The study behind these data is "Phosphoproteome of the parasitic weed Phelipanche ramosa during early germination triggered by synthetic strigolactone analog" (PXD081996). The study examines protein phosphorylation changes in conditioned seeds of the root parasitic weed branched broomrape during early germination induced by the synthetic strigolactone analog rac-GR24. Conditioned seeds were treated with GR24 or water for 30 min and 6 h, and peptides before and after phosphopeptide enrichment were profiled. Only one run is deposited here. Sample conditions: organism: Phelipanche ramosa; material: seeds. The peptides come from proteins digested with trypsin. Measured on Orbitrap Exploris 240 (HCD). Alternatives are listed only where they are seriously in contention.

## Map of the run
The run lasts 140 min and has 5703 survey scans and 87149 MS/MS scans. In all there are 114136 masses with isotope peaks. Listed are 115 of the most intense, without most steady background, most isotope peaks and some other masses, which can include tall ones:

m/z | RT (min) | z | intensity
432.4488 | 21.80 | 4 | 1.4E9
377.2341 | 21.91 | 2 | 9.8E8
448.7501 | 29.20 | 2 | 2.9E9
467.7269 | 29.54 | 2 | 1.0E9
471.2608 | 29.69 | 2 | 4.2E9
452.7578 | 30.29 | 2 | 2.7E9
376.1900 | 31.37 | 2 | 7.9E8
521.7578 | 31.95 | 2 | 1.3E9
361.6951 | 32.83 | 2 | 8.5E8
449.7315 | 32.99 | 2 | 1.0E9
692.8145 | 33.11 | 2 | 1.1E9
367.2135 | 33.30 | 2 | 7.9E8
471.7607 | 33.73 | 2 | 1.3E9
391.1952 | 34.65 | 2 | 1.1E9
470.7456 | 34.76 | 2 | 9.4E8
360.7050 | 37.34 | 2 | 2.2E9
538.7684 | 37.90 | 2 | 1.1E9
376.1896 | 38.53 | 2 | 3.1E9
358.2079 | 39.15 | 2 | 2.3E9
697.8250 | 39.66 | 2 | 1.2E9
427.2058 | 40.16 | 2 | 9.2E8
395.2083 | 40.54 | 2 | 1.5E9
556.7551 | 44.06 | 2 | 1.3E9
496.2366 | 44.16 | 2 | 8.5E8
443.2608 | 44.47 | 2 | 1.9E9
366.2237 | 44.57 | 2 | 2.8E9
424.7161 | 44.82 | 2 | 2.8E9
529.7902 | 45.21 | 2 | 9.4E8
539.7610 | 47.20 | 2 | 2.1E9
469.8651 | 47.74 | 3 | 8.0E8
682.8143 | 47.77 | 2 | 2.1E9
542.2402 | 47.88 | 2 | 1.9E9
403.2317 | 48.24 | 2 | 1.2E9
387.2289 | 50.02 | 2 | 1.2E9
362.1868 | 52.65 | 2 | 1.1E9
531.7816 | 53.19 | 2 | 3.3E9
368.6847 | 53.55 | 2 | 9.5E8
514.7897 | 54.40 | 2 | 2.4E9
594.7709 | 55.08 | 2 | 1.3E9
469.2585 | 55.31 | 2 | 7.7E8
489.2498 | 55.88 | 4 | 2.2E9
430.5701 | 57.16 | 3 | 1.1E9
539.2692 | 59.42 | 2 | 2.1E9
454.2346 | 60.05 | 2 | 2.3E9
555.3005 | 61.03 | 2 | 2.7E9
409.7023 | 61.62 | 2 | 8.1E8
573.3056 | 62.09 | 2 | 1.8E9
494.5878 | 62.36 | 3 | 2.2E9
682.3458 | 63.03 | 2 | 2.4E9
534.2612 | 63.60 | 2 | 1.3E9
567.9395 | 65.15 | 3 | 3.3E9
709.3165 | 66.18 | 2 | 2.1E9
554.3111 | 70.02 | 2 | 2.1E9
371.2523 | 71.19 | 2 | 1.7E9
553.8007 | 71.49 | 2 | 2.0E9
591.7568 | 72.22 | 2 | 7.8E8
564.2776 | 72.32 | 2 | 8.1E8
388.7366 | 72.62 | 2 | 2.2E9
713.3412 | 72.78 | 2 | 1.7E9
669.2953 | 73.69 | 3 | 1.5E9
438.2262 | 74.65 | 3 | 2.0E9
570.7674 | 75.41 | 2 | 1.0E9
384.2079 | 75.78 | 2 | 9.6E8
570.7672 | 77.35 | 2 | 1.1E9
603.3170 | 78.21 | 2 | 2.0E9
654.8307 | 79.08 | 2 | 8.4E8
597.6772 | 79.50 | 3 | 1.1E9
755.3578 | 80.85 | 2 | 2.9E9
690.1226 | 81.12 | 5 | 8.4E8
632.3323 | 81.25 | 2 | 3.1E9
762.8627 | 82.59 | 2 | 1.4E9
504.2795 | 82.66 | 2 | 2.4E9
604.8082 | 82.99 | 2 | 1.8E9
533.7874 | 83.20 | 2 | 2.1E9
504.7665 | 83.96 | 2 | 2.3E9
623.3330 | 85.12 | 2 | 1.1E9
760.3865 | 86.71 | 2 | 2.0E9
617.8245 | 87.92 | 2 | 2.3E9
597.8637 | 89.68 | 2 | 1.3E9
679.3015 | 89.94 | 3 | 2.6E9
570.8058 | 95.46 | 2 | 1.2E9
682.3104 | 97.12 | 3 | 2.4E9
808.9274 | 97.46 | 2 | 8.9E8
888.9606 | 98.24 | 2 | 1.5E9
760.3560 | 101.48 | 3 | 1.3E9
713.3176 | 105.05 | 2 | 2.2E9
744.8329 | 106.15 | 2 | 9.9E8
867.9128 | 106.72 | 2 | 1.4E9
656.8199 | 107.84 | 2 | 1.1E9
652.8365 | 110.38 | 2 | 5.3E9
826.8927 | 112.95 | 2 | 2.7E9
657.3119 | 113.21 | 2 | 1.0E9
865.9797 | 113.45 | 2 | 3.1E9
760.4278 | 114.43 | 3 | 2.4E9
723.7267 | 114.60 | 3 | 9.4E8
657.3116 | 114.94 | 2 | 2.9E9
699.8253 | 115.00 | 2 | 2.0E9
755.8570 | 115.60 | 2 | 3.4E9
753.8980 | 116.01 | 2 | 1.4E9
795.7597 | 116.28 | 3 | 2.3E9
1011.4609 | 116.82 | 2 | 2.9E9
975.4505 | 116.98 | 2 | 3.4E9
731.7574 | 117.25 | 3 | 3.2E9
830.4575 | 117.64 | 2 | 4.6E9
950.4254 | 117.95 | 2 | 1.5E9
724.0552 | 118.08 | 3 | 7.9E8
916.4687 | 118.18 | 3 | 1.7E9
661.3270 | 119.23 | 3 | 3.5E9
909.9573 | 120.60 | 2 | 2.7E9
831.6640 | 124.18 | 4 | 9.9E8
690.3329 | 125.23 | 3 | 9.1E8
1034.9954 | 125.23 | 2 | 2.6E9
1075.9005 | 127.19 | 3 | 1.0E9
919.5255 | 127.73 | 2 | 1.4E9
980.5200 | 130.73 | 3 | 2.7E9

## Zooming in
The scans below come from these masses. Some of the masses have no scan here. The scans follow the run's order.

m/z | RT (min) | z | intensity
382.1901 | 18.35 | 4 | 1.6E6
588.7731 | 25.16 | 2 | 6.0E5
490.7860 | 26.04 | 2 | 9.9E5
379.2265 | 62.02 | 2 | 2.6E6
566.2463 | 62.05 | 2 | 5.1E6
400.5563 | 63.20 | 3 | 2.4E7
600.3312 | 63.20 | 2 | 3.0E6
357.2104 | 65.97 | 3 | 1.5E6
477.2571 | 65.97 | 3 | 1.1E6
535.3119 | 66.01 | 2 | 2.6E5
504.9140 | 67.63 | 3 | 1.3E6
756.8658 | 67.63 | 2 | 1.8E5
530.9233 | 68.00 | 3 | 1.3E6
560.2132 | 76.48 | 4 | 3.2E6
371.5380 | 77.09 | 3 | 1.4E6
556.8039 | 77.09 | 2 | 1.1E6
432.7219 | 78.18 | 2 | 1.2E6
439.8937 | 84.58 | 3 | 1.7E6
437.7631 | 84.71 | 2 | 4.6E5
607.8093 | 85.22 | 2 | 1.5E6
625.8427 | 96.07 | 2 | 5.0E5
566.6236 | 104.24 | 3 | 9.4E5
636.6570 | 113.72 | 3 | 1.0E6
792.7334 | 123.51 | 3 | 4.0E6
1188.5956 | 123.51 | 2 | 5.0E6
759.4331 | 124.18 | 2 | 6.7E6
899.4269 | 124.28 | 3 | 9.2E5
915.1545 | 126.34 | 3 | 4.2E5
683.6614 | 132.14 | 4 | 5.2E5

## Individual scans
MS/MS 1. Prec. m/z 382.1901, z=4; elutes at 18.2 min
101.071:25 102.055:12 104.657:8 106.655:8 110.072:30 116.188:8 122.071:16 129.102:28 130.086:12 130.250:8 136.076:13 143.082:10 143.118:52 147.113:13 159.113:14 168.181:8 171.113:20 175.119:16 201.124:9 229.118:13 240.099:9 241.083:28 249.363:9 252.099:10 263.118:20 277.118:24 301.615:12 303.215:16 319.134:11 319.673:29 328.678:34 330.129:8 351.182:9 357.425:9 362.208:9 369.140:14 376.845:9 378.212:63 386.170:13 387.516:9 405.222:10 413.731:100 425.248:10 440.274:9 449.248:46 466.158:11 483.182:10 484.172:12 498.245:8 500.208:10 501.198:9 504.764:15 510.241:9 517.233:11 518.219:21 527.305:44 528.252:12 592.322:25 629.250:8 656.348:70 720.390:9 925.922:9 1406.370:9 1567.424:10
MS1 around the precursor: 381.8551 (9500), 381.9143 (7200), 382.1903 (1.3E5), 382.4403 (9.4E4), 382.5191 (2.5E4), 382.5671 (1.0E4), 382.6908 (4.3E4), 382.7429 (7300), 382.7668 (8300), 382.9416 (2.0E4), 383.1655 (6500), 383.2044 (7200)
Plausible peptides: no peptide assigned

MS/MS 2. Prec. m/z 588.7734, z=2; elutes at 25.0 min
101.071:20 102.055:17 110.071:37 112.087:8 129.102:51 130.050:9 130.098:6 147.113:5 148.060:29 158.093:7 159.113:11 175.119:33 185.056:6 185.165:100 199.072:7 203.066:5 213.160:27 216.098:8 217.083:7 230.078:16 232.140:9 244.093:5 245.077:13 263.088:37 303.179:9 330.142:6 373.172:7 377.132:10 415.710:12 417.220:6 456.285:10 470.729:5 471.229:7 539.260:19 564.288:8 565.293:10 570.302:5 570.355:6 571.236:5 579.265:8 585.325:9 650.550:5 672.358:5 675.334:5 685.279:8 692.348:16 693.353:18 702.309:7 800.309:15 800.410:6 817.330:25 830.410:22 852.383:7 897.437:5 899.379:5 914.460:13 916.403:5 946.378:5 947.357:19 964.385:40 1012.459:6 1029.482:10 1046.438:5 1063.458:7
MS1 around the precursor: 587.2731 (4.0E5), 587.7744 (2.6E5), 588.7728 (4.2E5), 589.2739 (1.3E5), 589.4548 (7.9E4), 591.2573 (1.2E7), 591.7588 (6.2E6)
Plausible peptides:
1. LVKDESQNDE 0.99
Peak labels:
  101.071 Q immonium
  102.055 E immonium
  130.050 y1-H2O
  148.060 y1
  185.165 a2
  199.072 internal ES-H2O
  213.160 b2
  216.098 internal SQ
  217.083 internal ES
  230.078 internal ND
  245.077 y2-H2O
  263.088 y2
  330.142 internal SQN
  373.172 internal KDE
  377.132 y3
  456.285 b4
  585.325 b5
  672.358 b6
  800.410 b7
  897.437 b8-NH3
  914.460 b8
  946.378 y8-H2O
  947.357 y8-NH3
  964.385 y8
  1012.459 b9-NH3
  1029.482 b9
  1046.438 y9-NH3
  1063.458 y9

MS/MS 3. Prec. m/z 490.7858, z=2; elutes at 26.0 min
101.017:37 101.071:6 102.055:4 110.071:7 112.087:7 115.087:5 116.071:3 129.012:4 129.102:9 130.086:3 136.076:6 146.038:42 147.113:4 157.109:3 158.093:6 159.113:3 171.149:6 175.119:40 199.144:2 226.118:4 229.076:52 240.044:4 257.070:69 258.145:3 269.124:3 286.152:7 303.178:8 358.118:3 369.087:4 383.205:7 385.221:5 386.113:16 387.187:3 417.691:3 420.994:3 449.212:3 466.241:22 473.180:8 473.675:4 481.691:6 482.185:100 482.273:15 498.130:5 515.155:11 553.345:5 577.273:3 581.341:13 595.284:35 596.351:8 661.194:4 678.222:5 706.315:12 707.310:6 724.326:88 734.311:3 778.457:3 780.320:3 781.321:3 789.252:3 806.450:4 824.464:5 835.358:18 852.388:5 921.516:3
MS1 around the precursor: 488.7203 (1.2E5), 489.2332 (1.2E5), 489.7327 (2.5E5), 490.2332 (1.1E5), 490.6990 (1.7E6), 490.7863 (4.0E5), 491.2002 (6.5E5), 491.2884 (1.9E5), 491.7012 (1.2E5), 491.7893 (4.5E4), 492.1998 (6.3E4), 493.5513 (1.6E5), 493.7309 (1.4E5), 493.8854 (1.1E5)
Plausible peptides:
1. RVEPVPQR 0.90
Peak labels:
  101.071 Q immonium
  102.055 E immonium
  112.087 R-NH3 immonium
  157.109 y1-H2O
  158.093 y1-NH3
  175.119 y1
  286.152 y2-NH3
  303.178 y2
  383.205 y3-NH3
  385.221 b3
  482.273 b4
  553.345 a5
  581.341 b5
  596.351 y5
  778.457 a7
  806.450 b7
  824.464 y7

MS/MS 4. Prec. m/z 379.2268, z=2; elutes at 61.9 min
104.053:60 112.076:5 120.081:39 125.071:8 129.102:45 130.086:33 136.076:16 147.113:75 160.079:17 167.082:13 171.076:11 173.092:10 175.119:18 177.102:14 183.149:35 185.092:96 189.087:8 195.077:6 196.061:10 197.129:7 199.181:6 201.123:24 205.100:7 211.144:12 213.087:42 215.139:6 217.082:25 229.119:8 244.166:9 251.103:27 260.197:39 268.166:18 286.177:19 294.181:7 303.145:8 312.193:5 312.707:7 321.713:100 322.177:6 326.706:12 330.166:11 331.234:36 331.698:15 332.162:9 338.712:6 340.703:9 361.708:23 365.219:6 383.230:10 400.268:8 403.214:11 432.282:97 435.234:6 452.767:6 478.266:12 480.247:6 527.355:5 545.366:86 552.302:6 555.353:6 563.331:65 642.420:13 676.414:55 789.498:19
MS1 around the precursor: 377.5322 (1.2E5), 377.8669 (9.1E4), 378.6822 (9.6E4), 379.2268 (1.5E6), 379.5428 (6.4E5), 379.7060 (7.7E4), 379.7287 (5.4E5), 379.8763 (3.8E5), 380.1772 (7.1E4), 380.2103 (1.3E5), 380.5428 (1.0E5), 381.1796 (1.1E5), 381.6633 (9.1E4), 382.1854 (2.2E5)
Plausible peptides:
1. DPITALK 0.98
Peak labels:
  129.102 y1-H2O
  130.086 y1-NH3
  147.113 y1
  173.092 internal TA
  183.149 internal PI-CO
  185.092 a2
  195.077 b2-H2O
  197.129 internal IT-H2O
  211.144 internal PI
  213.087 b2
  215.139 internal IT
  260.197 y2
  268.166 internal ITA-H2O
  286.177 internal ITA
  294.181 internal PIT-H2O
  312.193 internal PIT
  312.707 y6-H2O^2
  321.713 y6^2
  331.234 y3
  383.230 internal PITA
  432.282 y4
  480.247 b5-H2O
  527.355 y5-H2O
  545.366 y5
  642.420 y6

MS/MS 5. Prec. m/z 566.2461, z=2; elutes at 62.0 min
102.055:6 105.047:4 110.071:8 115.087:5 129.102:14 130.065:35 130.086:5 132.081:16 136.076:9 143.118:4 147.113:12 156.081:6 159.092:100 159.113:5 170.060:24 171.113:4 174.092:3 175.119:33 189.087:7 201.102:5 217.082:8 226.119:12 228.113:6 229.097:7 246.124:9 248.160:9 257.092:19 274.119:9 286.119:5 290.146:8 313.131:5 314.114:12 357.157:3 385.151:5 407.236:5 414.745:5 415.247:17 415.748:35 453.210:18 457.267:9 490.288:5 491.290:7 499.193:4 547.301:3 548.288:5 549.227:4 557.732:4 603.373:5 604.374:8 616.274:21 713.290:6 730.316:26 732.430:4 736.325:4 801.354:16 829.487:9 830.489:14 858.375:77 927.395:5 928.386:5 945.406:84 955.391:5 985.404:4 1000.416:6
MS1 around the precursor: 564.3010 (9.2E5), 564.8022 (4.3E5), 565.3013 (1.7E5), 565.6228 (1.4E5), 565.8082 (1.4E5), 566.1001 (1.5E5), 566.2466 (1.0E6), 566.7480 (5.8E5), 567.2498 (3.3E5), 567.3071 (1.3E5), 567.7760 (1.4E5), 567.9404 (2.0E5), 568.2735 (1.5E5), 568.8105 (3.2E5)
Plausible peptides:
1. WSGANYYDR 0.99
Peak labels:
  136.076 Y immonium
  159.092 W immonium
  175.119 y1
  246.124 a2
  274.119 b2
  290.146 y2
  313.131 b3-H2O
  453.210 y3
  499.193 b5-NH3
  557.732 precursor-NH3^2
  616.274 y4
  713.290 y5-NH3
  730.316 y5
  801.354 y6
  858.375 y7
  927.395 y8-H2O
  928.386 y8-NH3
  945.406 y8

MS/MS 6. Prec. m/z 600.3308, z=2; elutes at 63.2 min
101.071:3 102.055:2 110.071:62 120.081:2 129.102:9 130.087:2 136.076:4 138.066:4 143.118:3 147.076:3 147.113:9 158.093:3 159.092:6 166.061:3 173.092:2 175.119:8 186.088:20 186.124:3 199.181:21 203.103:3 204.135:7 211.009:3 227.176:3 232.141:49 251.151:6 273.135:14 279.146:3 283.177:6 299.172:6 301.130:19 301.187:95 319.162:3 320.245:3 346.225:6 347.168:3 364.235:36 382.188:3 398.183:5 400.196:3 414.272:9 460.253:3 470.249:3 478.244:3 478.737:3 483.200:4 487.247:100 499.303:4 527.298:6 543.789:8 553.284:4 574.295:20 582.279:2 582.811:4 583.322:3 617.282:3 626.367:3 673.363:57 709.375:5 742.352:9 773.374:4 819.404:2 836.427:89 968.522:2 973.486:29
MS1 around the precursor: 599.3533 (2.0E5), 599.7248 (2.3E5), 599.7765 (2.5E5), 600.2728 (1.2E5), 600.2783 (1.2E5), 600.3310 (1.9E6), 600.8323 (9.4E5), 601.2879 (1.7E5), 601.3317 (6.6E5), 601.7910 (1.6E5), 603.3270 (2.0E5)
Plausible peptides:
1. LIHYVNLDGR 0.99
Peak labels:
  110.071 H immonium
  136.076 Y immonium
  158.093 y1-NH3
  175.119 y1
  199.181 a2
  227.176 b2
  232.141 y2
  251.151 internal IH
  273.135 internal HY-CO
  301.130 internal HY
  346.225 b3-H2O
  347.168 y3
  364.235 b3
  400.196 internal HYV
  460.253 y4
  478.244 y8-H2O^2
  478.737 y8-NH3^2
  487.247 y8^2
  499.303 a4
  527.298 b4
  543.789 y9^2
  574.295 y5
  626.367 b5
  673.363 y6
  819.404 y7-NH3
  836.427 y7
  968.522 b8
  973.486 y8

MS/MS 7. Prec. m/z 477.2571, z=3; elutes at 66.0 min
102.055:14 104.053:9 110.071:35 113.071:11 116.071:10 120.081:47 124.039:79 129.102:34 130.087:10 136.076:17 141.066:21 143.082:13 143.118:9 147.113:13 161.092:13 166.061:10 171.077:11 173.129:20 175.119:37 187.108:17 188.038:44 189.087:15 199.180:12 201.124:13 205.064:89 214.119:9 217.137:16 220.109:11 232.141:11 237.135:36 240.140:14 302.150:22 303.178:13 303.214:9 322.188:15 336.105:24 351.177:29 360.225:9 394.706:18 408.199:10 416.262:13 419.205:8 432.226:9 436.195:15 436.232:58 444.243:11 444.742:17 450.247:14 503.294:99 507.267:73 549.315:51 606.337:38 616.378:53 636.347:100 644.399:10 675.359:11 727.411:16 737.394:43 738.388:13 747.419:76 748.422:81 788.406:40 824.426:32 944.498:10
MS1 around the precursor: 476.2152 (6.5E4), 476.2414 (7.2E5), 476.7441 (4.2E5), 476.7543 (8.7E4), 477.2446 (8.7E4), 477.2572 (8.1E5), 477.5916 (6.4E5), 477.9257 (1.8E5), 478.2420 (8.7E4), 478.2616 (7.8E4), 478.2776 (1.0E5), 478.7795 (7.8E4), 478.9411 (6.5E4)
Plausible peptides:
1. VHNVGVSTSLNFR 0.99
Peak labels:
  110.071 H immonium
  120.081 F immonium
  175.119 y1
  237.135 b2
  322.188 y2
  351.177 b3
  408.199 internal HNVG
  419.205 y3-NH3
  432.226 b9-H2O^2
  436.232 y3
  450.247 b4
  507.267 b5
  549.315 y4
  606.337 b6
  636.347 y5
  675.359 b7-H2O
  737.394 y6
  824.426 y7

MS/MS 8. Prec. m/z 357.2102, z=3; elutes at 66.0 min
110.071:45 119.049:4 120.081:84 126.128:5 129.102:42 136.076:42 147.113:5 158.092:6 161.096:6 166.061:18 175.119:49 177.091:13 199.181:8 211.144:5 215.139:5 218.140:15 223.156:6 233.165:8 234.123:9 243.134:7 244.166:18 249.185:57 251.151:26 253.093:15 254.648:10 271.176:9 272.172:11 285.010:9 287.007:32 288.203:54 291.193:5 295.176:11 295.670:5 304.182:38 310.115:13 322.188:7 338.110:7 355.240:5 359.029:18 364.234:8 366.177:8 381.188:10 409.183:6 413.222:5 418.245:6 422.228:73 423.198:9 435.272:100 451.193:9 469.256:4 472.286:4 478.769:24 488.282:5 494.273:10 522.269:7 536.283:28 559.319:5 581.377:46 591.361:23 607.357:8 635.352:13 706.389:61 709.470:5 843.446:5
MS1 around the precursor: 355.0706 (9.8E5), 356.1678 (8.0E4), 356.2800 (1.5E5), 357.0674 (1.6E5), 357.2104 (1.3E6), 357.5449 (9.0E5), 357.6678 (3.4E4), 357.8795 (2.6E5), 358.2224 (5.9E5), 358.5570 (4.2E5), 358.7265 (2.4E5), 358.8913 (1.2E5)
Plausible peptides:
1. LLHALMFPK 0.85
2. something unlisted 0.15
Peak labels:
  110.071 H immonium
  120.081 F immonium
  129.102 y1-H2O
  147.113 y1
  199.181 a2
  218.140 b4^2
  244.166 y2
  364.234 b3
  422.228 y7^2
  435.272 b4
  478.769 y8^2
  522.269 y4
  635.352 y5
  706.389 y6
  843.446 y7

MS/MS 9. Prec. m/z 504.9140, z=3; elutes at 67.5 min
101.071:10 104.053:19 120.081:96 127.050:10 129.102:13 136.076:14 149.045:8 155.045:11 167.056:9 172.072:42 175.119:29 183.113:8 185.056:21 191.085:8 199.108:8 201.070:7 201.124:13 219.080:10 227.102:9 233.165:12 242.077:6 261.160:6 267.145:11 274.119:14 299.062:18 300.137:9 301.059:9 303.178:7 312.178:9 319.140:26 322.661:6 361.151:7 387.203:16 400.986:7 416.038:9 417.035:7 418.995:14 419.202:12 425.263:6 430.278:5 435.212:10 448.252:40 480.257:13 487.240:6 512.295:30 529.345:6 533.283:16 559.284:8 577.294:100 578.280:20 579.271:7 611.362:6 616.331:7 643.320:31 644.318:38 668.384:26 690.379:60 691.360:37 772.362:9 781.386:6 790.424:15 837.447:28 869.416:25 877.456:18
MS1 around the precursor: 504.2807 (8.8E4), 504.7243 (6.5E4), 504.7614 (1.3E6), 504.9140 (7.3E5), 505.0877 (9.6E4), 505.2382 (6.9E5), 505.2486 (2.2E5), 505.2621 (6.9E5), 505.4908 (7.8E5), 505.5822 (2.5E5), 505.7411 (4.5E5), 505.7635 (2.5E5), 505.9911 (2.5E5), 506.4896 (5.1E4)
Plausible peptides:
1. FRDPQPEYSAFR 0.99
Peak labels:
  101.071 Q immonium
  120.081 F immonium
  136.076 Y immonium
  175.119 y1
  322.661 b5^2
  419.202 b3
  435.212 y7^2
  480.257 y4
  643.320 y5
  644.318 b5
  772.362 y6
  869.416 y7

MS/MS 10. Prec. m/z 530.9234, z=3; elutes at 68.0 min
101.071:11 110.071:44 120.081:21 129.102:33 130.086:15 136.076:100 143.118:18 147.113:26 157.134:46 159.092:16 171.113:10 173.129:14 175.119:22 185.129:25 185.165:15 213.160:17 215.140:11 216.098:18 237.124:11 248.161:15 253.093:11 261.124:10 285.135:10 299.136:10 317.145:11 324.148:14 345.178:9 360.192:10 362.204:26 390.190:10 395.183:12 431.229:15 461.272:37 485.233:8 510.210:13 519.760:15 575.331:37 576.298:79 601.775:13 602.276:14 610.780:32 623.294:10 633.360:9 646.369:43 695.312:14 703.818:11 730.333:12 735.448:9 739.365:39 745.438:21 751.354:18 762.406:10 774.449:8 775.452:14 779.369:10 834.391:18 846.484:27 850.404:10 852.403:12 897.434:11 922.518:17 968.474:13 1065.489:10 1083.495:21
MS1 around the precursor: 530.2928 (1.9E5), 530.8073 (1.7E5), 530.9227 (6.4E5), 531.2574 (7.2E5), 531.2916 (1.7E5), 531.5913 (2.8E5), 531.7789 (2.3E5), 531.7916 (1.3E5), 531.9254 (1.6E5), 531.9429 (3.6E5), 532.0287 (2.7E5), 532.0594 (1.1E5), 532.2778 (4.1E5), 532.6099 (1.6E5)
Plausible peptides:
1. LAWHDAGTYDVNTK 0.99
Peak labels:
  110.071 H immonium
  129.102 y1-H2O
  130.086 y1-NH3
  136.076 Y immonium
  147.113 y1
  157.134 a2
  159.092 W immonium
  185.129 b2
  216.098 internal NT
  248.161 y2
  253.093 internal HD
  324.148 internal WH
  345.178 y3-NH3
  362.204 y3
  395.183 internal AWH
  461.272 y4
  510.210 internal AWHD
  576.298 y5
  601.775 y11-H2O^2
  602.276 y11-H2O^2 M+1
  610.780 y11^2
  623.294 b5
  695.312 y12-NH3^2
  703.818 y12^2
  730.333 y13-H2O^2
  739.365 y6
  751.354 b7
  834.391 b8-H2O
  852.403 b8
  897.434 y8
  968.474 y9
  1065.489 y10-H2O
  1083.495 y10

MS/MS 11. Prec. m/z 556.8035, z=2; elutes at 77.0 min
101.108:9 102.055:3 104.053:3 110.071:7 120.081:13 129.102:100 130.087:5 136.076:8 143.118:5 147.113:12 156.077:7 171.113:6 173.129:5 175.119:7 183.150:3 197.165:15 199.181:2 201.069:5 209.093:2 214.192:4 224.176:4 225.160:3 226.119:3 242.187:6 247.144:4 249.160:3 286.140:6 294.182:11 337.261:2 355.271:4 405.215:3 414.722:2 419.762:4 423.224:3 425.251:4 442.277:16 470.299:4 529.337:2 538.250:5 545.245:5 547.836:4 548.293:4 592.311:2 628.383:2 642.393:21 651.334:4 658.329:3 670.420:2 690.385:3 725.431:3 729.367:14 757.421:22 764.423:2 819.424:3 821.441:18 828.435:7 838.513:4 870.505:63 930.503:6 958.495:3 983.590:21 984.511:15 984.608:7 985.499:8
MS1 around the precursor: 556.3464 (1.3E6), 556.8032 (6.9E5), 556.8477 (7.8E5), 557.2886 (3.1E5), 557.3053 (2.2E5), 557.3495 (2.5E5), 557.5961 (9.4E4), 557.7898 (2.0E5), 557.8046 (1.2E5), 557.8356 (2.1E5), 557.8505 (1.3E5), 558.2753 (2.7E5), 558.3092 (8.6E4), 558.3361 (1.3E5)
Plausible peptides:
1. KYGLIDEFK 0.99
Peak labels:
  101.108 a1
  102.055 E immonium
  120.081 F immonium
  129.102 y1-H2O
  130.087 y1-NH3
  136.076 Y immonium
  147.113 y1
  294.182 y2
  405.215 y3-H2O
  423.224 y3
  538.250 y4
  548.293 precursor-NH3^2
  651.334 y5
  690.385 b6
  764.423 y6
  819.424 b7
  821.441 y7
  984.511 y8

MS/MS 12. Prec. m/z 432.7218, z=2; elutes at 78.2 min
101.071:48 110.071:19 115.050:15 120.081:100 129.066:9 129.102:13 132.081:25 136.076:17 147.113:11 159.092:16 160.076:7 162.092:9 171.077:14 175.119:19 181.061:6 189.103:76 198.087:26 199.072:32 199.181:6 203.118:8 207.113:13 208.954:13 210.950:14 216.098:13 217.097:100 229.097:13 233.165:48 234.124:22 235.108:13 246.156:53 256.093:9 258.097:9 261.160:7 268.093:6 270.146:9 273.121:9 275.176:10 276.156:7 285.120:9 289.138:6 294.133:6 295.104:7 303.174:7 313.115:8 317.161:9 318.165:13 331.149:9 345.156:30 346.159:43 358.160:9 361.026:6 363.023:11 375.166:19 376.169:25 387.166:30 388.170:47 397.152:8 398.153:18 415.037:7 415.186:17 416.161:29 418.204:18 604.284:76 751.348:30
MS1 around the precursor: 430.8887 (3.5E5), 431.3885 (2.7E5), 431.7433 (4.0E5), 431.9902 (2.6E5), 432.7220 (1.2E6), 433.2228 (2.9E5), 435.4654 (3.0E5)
Plausible peptides:
1. IFWGDAR 0.95
Peak labels:
  120.081 F immonium
  159.092 W immonium
  175.119 y1
  233.165 a2
  246.156 y2
  261.160 b2
  294.133 y5-NH3^2
  418.204 y4
  604.284 y5
  751.348 y6

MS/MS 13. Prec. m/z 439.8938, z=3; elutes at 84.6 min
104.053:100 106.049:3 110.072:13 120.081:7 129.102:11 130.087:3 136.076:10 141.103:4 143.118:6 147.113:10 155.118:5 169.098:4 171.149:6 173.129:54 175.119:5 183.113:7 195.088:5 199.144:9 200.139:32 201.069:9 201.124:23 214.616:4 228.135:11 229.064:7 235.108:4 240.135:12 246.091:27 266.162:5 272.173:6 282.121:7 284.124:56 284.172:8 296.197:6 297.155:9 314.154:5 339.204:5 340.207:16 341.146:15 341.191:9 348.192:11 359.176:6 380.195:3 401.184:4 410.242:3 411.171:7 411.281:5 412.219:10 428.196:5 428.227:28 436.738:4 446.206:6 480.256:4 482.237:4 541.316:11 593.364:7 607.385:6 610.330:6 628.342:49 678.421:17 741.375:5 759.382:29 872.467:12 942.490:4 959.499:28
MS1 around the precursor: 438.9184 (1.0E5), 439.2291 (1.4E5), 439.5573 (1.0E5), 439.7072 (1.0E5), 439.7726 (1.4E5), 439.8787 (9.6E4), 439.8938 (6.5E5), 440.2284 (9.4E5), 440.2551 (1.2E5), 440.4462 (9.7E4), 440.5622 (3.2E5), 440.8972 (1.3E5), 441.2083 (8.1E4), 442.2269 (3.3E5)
Plausible peptides:
1. MNISLMSLSGHK 0.99
Peak labels:
  104.053 M immonium
  110.072 H immonium
  129.102 y1-H2O
  130.087 y1-NH3
  147.113 y1
  173.129 internal IS-CO
  183.113 internal IS-H2O
  195.088 internal GH
  200.139 internal NI-CO
  201.124 internal IS
  214.616 y4^2
  228.135 internal NI
  229.064 b2-NH3
  246.091 b2
  266.162 y2-H2O
  282.121 internal SGH
  284.172 y2
  341.191 y3
  359.176 b3
  380.195 y7^2
  428.196 b4-H2O
  428.227 y4
  436.738 y8^2
  446.206 b4
  480.256 y9^2
  610.330 y6-H2O
  628.342 y6
  741.375 y7-H2O
  759.382 y7
  872.467 y8
  959.499 y9

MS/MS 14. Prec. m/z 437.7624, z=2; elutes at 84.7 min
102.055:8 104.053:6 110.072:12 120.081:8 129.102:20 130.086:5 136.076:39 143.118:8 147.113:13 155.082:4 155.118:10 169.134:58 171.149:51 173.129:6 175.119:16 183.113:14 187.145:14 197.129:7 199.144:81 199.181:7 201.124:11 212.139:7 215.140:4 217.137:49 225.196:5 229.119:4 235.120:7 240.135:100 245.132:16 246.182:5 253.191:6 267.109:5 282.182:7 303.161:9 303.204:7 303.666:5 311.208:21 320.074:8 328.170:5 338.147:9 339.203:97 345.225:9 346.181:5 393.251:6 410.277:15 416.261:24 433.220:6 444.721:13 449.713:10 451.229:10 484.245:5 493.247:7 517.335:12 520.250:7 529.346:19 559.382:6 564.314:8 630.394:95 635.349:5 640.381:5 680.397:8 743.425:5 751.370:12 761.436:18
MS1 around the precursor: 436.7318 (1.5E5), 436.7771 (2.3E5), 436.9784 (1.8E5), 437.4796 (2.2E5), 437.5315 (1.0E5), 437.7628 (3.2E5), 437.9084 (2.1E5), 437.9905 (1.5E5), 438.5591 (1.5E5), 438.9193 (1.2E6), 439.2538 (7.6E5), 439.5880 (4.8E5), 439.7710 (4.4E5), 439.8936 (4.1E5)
Plausible peptides:
1. LMTLAGLR 0.99
Peak labels:
  104.053 M immonium
  175.119 y1
  217.137 a2
  245.132 b2
  328.170 b3-H2O
  345.225 y3
  346.181 b3
  416.261 y4
  529.346 y5
  630.394 y6
  743.425 y7-H2O
  761.436 y7

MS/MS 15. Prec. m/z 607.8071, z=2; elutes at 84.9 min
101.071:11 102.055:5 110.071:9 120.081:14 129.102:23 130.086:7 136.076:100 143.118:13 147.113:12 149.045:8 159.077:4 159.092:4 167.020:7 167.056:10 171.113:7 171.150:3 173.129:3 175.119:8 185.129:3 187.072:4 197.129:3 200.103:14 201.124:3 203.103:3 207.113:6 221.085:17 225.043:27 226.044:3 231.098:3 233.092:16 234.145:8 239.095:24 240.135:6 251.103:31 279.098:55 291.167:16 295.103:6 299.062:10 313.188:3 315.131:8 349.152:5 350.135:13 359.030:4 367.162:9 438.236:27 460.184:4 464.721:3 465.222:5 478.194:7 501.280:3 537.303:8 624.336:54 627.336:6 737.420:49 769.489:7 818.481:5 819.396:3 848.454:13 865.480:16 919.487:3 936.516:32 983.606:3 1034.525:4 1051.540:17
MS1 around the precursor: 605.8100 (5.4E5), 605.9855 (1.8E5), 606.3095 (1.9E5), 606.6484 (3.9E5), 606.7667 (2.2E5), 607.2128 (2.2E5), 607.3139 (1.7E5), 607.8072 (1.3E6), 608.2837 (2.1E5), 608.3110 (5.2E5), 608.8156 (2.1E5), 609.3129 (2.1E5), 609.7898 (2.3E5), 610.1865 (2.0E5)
Plausible peptides:
1. YDAQISVFGSK 0.99
Peak labels:
  101.071 Q immonium
  120.081 F immonium
  129.102 y1-H2O
  130.086 y1-NH3
  136.076 Y immonium
  147.113 y1
  159.077 internal DA-CO
  173.129 internal IS-CO
  187.072 internal DA
  200.103 internal AQ
  201.124 internal IS
  234.145 y2
  251.103 a2
  279.098 b2
  291.167 y3
  313.188 internal AQI
  315.131 internal DAQ
  350.135 b3
  438.236 y4
  460.184 b4-H2O
  478.194 b4
  537.303 y5
  624.336 y6
  737.420 y7
  848.454 y8-NH3
  865.480 y8
  919.487 y9-NH3
  936.516 y9
  1034.525 y10-NH3
  1051.540 y10

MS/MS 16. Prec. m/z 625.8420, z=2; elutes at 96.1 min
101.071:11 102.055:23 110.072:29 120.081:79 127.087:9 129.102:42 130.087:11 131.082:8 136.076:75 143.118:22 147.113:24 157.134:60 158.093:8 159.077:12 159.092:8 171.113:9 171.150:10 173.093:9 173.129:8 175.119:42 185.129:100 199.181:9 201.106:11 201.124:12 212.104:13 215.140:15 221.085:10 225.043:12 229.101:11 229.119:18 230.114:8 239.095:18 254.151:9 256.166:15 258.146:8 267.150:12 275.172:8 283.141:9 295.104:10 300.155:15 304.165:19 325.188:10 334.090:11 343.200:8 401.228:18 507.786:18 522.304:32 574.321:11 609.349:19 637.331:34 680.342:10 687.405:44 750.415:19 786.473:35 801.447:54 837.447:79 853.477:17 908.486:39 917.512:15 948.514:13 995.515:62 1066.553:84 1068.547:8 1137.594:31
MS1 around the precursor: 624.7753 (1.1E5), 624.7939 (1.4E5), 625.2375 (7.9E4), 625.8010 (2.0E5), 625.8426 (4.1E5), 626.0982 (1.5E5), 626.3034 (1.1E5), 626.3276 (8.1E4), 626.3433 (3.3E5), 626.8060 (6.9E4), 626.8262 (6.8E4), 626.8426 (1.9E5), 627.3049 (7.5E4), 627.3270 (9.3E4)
Plausible peptides:
1. IAASASIDSFIR 0.50
2. IAASASLDSFIR 0.50
The I/L forms fit the peaks equally well.
Peak labels (best match):
  120.081 F immonium
  131.082 internal AS-CO
  157.134 a2
  158.093 y1-NH3
  159.077 internal AS
  173.129 internal SI-CO
  175.119 y1
  185.129 b2
  201.124 internal SI
  212.104 internal AAS-H2O
  229.119 internal ID
  230.114 internal AAS
  256.166 b3
  325.188 b4-H2O
  343.200 b4
  522.304 y4
  637.331 y5
  750.415 y6
  837.447 y7
  908.486 y8
  995.515 y9
  1066.553 y10
  1137.594 y11

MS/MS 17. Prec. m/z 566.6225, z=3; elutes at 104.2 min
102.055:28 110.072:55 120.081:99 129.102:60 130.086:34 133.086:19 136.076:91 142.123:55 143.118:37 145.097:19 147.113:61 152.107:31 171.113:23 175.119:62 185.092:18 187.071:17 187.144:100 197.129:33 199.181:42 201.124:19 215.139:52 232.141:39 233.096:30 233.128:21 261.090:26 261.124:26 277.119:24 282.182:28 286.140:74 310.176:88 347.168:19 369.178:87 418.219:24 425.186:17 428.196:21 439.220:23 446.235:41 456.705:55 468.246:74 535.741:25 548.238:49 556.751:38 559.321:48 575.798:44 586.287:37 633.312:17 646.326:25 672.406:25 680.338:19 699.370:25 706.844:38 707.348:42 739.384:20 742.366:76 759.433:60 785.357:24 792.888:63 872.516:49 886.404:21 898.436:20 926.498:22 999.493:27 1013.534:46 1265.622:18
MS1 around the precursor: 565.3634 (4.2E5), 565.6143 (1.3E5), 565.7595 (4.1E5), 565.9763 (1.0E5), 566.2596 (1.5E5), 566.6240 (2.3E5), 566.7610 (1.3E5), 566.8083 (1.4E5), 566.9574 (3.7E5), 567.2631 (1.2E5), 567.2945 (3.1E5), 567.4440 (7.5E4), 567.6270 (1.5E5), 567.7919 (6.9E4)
Plausible peptides:
1. LTAFDHSNLLFEYK 0.99
Peak labels:
  102.055 E immonium
  110.072 H immonium
  120.081 F immonium
  129.102 y1-H2O
  130.086 y1-NH3
  136.076 Y immonium
  147.113 y1
  187.144 a2
  197.129 b2-H2O
  215.139 b2
  277.119 internal FE
  310.176 y2
  439.220 y3
  575.798 y9^2
  586.287 y4
  633.312 y10^2
  699.370 y5
  706.844 y11^2
  707.348 y11^2 M+1
  742.366 y12^2
  792.888 y13^2
  886.404 b8
  926.498 y7
  999.493 b9
  1013.534 y8
  1265.622 y10

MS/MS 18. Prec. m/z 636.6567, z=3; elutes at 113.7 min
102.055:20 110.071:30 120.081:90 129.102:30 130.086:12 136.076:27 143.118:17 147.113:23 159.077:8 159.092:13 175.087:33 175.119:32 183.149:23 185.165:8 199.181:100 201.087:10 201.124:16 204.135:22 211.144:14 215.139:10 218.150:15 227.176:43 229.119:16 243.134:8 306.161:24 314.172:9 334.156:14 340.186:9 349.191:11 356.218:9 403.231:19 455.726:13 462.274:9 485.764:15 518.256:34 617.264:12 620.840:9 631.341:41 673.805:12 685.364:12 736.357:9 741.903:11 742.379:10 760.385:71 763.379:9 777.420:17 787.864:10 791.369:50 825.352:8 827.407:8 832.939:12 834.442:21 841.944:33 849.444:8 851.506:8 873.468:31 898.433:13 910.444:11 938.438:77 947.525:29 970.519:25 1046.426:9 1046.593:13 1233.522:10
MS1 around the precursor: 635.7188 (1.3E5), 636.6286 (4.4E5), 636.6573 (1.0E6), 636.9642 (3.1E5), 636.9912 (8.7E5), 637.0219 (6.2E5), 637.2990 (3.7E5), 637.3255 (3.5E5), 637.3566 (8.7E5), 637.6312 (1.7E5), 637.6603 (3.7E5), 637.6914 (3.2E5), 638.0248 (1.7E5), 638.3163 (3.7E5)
Plausible peptides:
1. INDRYEFPLELDLDR 0.99
Peak labels:
  102.055 E immonium
  120.081 F immonium
  136.076 Y immonium
  175.119 y1
  340.186 internal PLE
  356.218 internal LEL
  403.231 y3
  485.764 y8^2
  518.256 y4
  631.341 y5
  742.379 y6-H2O
  760.385 y6
  763.379 a6
  791.369 b6
  873.468 y7
  910.444 a7
  938.438 b7
  970.519 y8

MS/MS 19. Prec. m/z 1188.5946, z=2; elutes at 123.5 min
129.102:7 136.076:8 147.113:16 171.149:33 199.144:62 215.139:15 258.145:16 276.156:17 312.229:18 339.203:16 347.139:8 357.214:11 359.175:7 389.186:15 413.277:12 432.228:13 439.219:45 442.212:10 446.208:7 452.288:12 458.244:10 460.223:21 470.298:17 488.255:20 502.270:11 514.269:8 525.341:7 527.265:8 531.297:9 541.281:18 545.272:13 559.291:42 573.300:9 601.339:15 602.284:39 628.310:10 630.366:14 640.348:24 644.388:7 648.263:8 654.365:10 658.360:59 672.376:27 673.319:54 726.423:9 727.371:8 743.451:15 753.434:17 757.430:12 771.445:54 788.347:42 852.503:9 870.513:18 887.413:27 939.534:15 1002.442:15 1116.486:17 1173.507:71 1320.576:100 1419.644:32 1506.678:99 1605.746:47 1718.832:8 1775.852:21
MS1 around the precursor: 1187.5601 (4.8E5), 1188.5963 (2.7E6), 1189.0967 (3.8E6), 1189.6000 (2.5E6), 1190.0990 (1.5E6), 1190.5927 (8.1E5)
Plausible peptides:
1. VVITGMGLVSVFGNDVDAYYEK 0.99
Peak labels:
  129.102 y1-H2O
  136.076 Y immonium
  147.113 y1
  171.149 a2
  199.144 b2
  215.139 internal IT
  258.145 y2-H2O
  276.156 y2
  312.229 b3
  347.139 internal TGMG
  357.214 internal GLVS
  359.175 internal GMGL
  413.277 b4
  439.219 y3
  452.288 b5-H2O
  470.298 b5
  601.339 b6
  602.284 y4
  630.366 a7
  640.348 b7-H2O
  658.360 b7
  673.319 y5
  743.451 a8
  753.434 b8-H2O
  771.445 b8
  788.347 y6
  852.503 b9-H2O
  870.513 b9
  887.413 y7
  939.534 b10-H2O
  1002.442 y8
  1116.486 y9
  1173.507 y10
  1320.576 y11
  1419.644 y12
  1506.678 y13
  1605.746 y14
  1718.832 y15
  1775.852 y16

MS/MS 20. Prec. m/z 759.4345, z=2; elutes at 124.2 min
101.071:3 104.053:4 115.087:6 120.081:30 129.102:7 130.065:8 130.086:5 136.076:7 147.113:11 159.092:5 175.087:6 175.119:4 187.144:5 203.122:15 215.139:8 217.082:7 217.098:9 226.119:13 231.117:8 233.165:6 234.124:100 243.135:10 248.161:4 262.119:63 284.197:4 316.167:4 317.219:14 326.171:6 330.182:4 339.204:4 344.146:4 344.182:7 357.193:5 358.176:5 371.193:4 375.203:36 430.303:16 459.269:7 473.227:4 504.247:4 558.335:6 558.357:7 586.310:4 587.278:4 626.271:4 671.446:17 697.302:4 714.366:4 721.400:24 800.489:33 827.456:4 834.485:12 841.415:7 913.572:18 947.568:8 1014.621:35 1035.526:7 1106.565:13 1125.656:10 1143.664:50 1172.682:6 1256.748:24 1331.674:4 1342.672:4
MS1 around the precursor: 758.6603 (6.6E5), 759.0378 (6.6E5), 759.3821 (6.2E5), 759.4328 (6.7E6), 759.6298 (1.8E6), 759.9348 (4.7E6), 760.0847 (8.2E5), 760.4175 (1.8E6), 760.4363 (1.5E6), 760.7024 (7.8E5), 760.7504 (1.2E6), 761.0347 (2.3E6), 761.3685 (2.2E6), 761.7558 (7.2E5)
Plausible peptides: unassigned

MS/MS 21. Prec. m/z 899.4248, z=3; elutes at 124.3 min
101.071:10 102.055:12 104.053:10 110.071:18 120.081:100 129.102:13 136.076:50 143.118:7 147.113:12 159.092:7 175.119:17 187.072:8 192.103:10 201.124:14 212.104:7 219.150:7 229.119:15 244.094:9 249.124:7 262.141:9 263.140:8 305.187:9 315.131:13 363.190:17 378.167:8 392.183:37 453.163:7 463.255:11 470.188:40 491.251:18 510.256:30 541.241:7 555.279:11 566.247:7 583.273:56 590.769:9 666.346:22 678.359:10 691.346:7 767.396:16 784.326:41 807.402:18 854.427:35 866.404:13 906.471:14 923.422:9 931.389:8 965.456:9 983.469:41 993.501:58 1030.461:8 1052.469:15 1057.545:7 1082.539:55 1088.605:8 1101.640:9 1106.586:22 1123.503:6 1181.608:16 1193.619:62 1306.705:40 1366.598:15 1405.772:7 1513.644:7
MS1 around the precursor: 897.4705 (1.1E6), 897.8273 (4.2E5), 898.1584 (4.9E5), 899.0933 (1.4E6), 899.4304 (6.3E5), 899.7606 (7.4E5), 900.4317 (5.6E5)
Plausible peptides:
1. NPEDIPWAEAGADFVVESTGVFTDK selected as M+2 0.99
Peak labels:
  102.055 E immonium
  120.081 F immonium
  129.102 y1-H2O
  147.113 y1
  159.092 W immonium
  212.104 b2
  244.094 internal GAD
  262.141 y2
  315.131 internal AGAD
  363.190 y3
  510.256 y4
  666.346 y6
  767.396 y7
  854.427 y8
  923.422 b8
  965.456 y9-H2O
  983.469 y9
  1052.469 b9
  1082.539 y10
  1123.503 b10
  1181.608 y11
  1366.598 b13

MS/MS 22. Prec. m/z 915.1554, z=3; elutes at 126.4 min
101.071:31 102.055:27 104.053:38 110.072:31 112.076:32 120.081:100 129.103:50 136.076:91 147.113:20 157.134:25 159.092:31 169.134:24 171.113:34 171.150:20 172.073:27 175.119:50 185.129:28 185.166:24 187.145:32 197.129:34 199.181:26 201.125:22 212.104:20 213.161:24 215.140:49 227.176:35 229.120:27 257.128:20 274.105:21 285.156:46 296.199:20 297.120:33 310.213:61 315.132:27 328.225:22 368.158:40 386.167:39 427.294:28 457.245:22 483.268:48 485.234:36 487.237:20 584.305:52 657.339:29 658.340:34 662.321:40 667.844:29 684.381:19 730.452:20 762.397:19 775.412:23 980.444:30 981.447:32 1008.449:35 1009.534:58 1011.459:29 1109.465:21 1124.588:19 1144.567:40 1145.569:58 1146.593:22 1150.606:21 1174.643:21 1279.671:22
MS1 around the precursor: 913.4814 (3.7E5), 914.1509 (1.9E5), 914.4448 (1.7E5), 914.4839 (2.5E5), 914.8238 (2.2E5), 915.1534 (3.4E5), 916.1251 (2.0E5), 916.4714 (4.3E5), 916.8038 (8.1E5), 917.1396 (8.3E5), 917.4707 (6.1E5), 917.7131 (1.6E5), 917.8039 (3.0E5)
Plausible peptides: not identified

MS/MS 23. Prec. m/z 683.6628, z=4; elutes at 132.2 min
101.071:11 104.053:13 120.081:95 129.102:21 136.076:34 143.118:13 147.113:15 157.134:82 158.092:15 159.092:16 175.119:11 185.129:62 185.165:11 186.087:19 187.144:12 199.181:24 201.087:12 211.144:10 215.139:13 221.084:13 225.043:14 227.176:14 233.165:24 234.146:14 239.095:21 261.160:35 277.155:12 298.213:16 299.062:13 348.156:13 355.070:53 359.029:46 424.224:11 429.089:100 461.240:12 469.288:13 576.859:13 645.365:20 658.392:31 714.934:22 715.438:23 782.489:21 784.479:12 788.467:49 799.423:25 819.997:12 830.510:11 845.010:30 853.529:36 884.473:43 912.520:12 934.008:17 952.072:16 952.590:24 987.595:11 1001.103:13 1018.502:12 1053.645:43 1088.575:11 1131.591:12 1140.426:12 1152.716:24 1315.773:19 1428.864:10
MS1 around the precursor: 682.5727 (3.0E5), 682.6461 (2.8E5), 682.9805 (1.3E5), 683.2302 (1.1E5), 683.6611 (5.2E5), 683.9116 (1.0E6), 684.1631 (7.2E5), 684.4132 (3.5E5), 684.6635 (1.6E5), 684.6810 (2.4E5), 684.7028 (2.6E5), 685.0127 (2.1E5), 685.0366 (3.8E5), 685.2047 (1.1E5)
Plausible peptides:
1. ALIAEFIATLLFLYVTVATVIGHKK 0.99
Peak labels:
  120.081 F immonium
  129.102 y1-H2O
  136.076 Y immonium
  147.113 y1
  157.134 a2
  185.129 b2
  187.144 internal TL-CO
  199.181 internal LI-CO
  201.087 internal AE
  215.139 internal TL
  227.176 internal LI
  233.165 internal FI-CO
  261.160 internal FI
  277.155 internal LY
  298.213 b3
  348.156 internal AEF
  424.224 internal FLY
  461.240 internal IAEF
  469.288 y4
  576.859 y11^2
  645.365 b6
  658.392 y12^2
  714.934 y13^2
  715.438 y13^2 M+1
  782.489 y7
  788.467 y14^2
  845.010 y15^2
  853.529 y8
  912.520 b9-H2O
  952.072 y17^2
  952.590 y9
  987.595 y18^2
  1053.645 y10
  1152.716 y11
  1315.773 y12
  1428.864 y13

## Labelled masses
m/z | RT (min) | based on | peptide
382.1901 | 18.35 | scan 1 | unlabelled
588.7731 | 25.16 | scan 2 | LVKDESQNDE
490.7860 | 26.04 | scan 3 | RVEPVPQR
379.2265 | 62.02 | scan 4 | DPITALK
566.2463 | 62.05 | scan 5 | WSGANYYDR
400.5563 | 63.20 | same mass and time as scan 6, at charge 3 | LIHYVNLDGR
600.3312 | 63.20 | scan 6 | LIHYVNLDGR
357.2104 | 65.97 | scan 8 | LLHALMFPK
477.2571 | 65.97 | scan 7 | VHNVGVSTSLNFR
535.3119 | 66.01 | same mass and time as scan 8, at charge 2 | LLHALMFPK
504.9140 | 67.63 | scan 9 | FRDPQPEYSAFR
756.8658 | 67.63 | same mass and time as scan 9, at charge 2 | FRDPQPEYSAFR
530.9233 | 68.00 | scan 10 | LAWHDAGTYDVNTK
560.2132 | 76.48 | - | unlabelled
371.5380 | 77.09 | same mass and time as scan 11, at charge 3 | KYGLIDEFK
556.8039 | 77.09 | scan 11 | KYGLIDEFK
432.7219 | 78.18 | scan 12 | IFWGDAR
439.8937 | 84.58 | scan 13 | MNISLMSLSGHK
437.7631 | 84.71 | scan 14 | LMTLAGLR
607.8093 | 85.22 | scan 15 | YDAQISVFGSK
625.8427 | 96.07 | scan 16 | IAASASIDSFIR (I or L uncertain)
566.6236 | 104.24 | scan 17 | LTAFDHSNLLFEYK
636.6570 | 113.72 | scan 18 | INDRYEFPLELDLDR
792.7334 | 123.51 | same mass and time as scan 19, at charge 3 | VVITGMGLVSVFGNDVDAYYEK
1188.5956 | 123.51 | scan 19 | VVITGMGLVSVFGNDVDAYYEK
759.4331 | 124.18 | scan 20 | unlabelled
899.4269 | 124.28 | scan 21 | NPEDIPWAEAGADFVVESTGVFTDK selected as M+2
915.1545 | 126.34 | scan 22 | unlabelled
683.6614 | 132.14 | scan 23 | ALIAEFIATLLFLYVTVATVIGHKK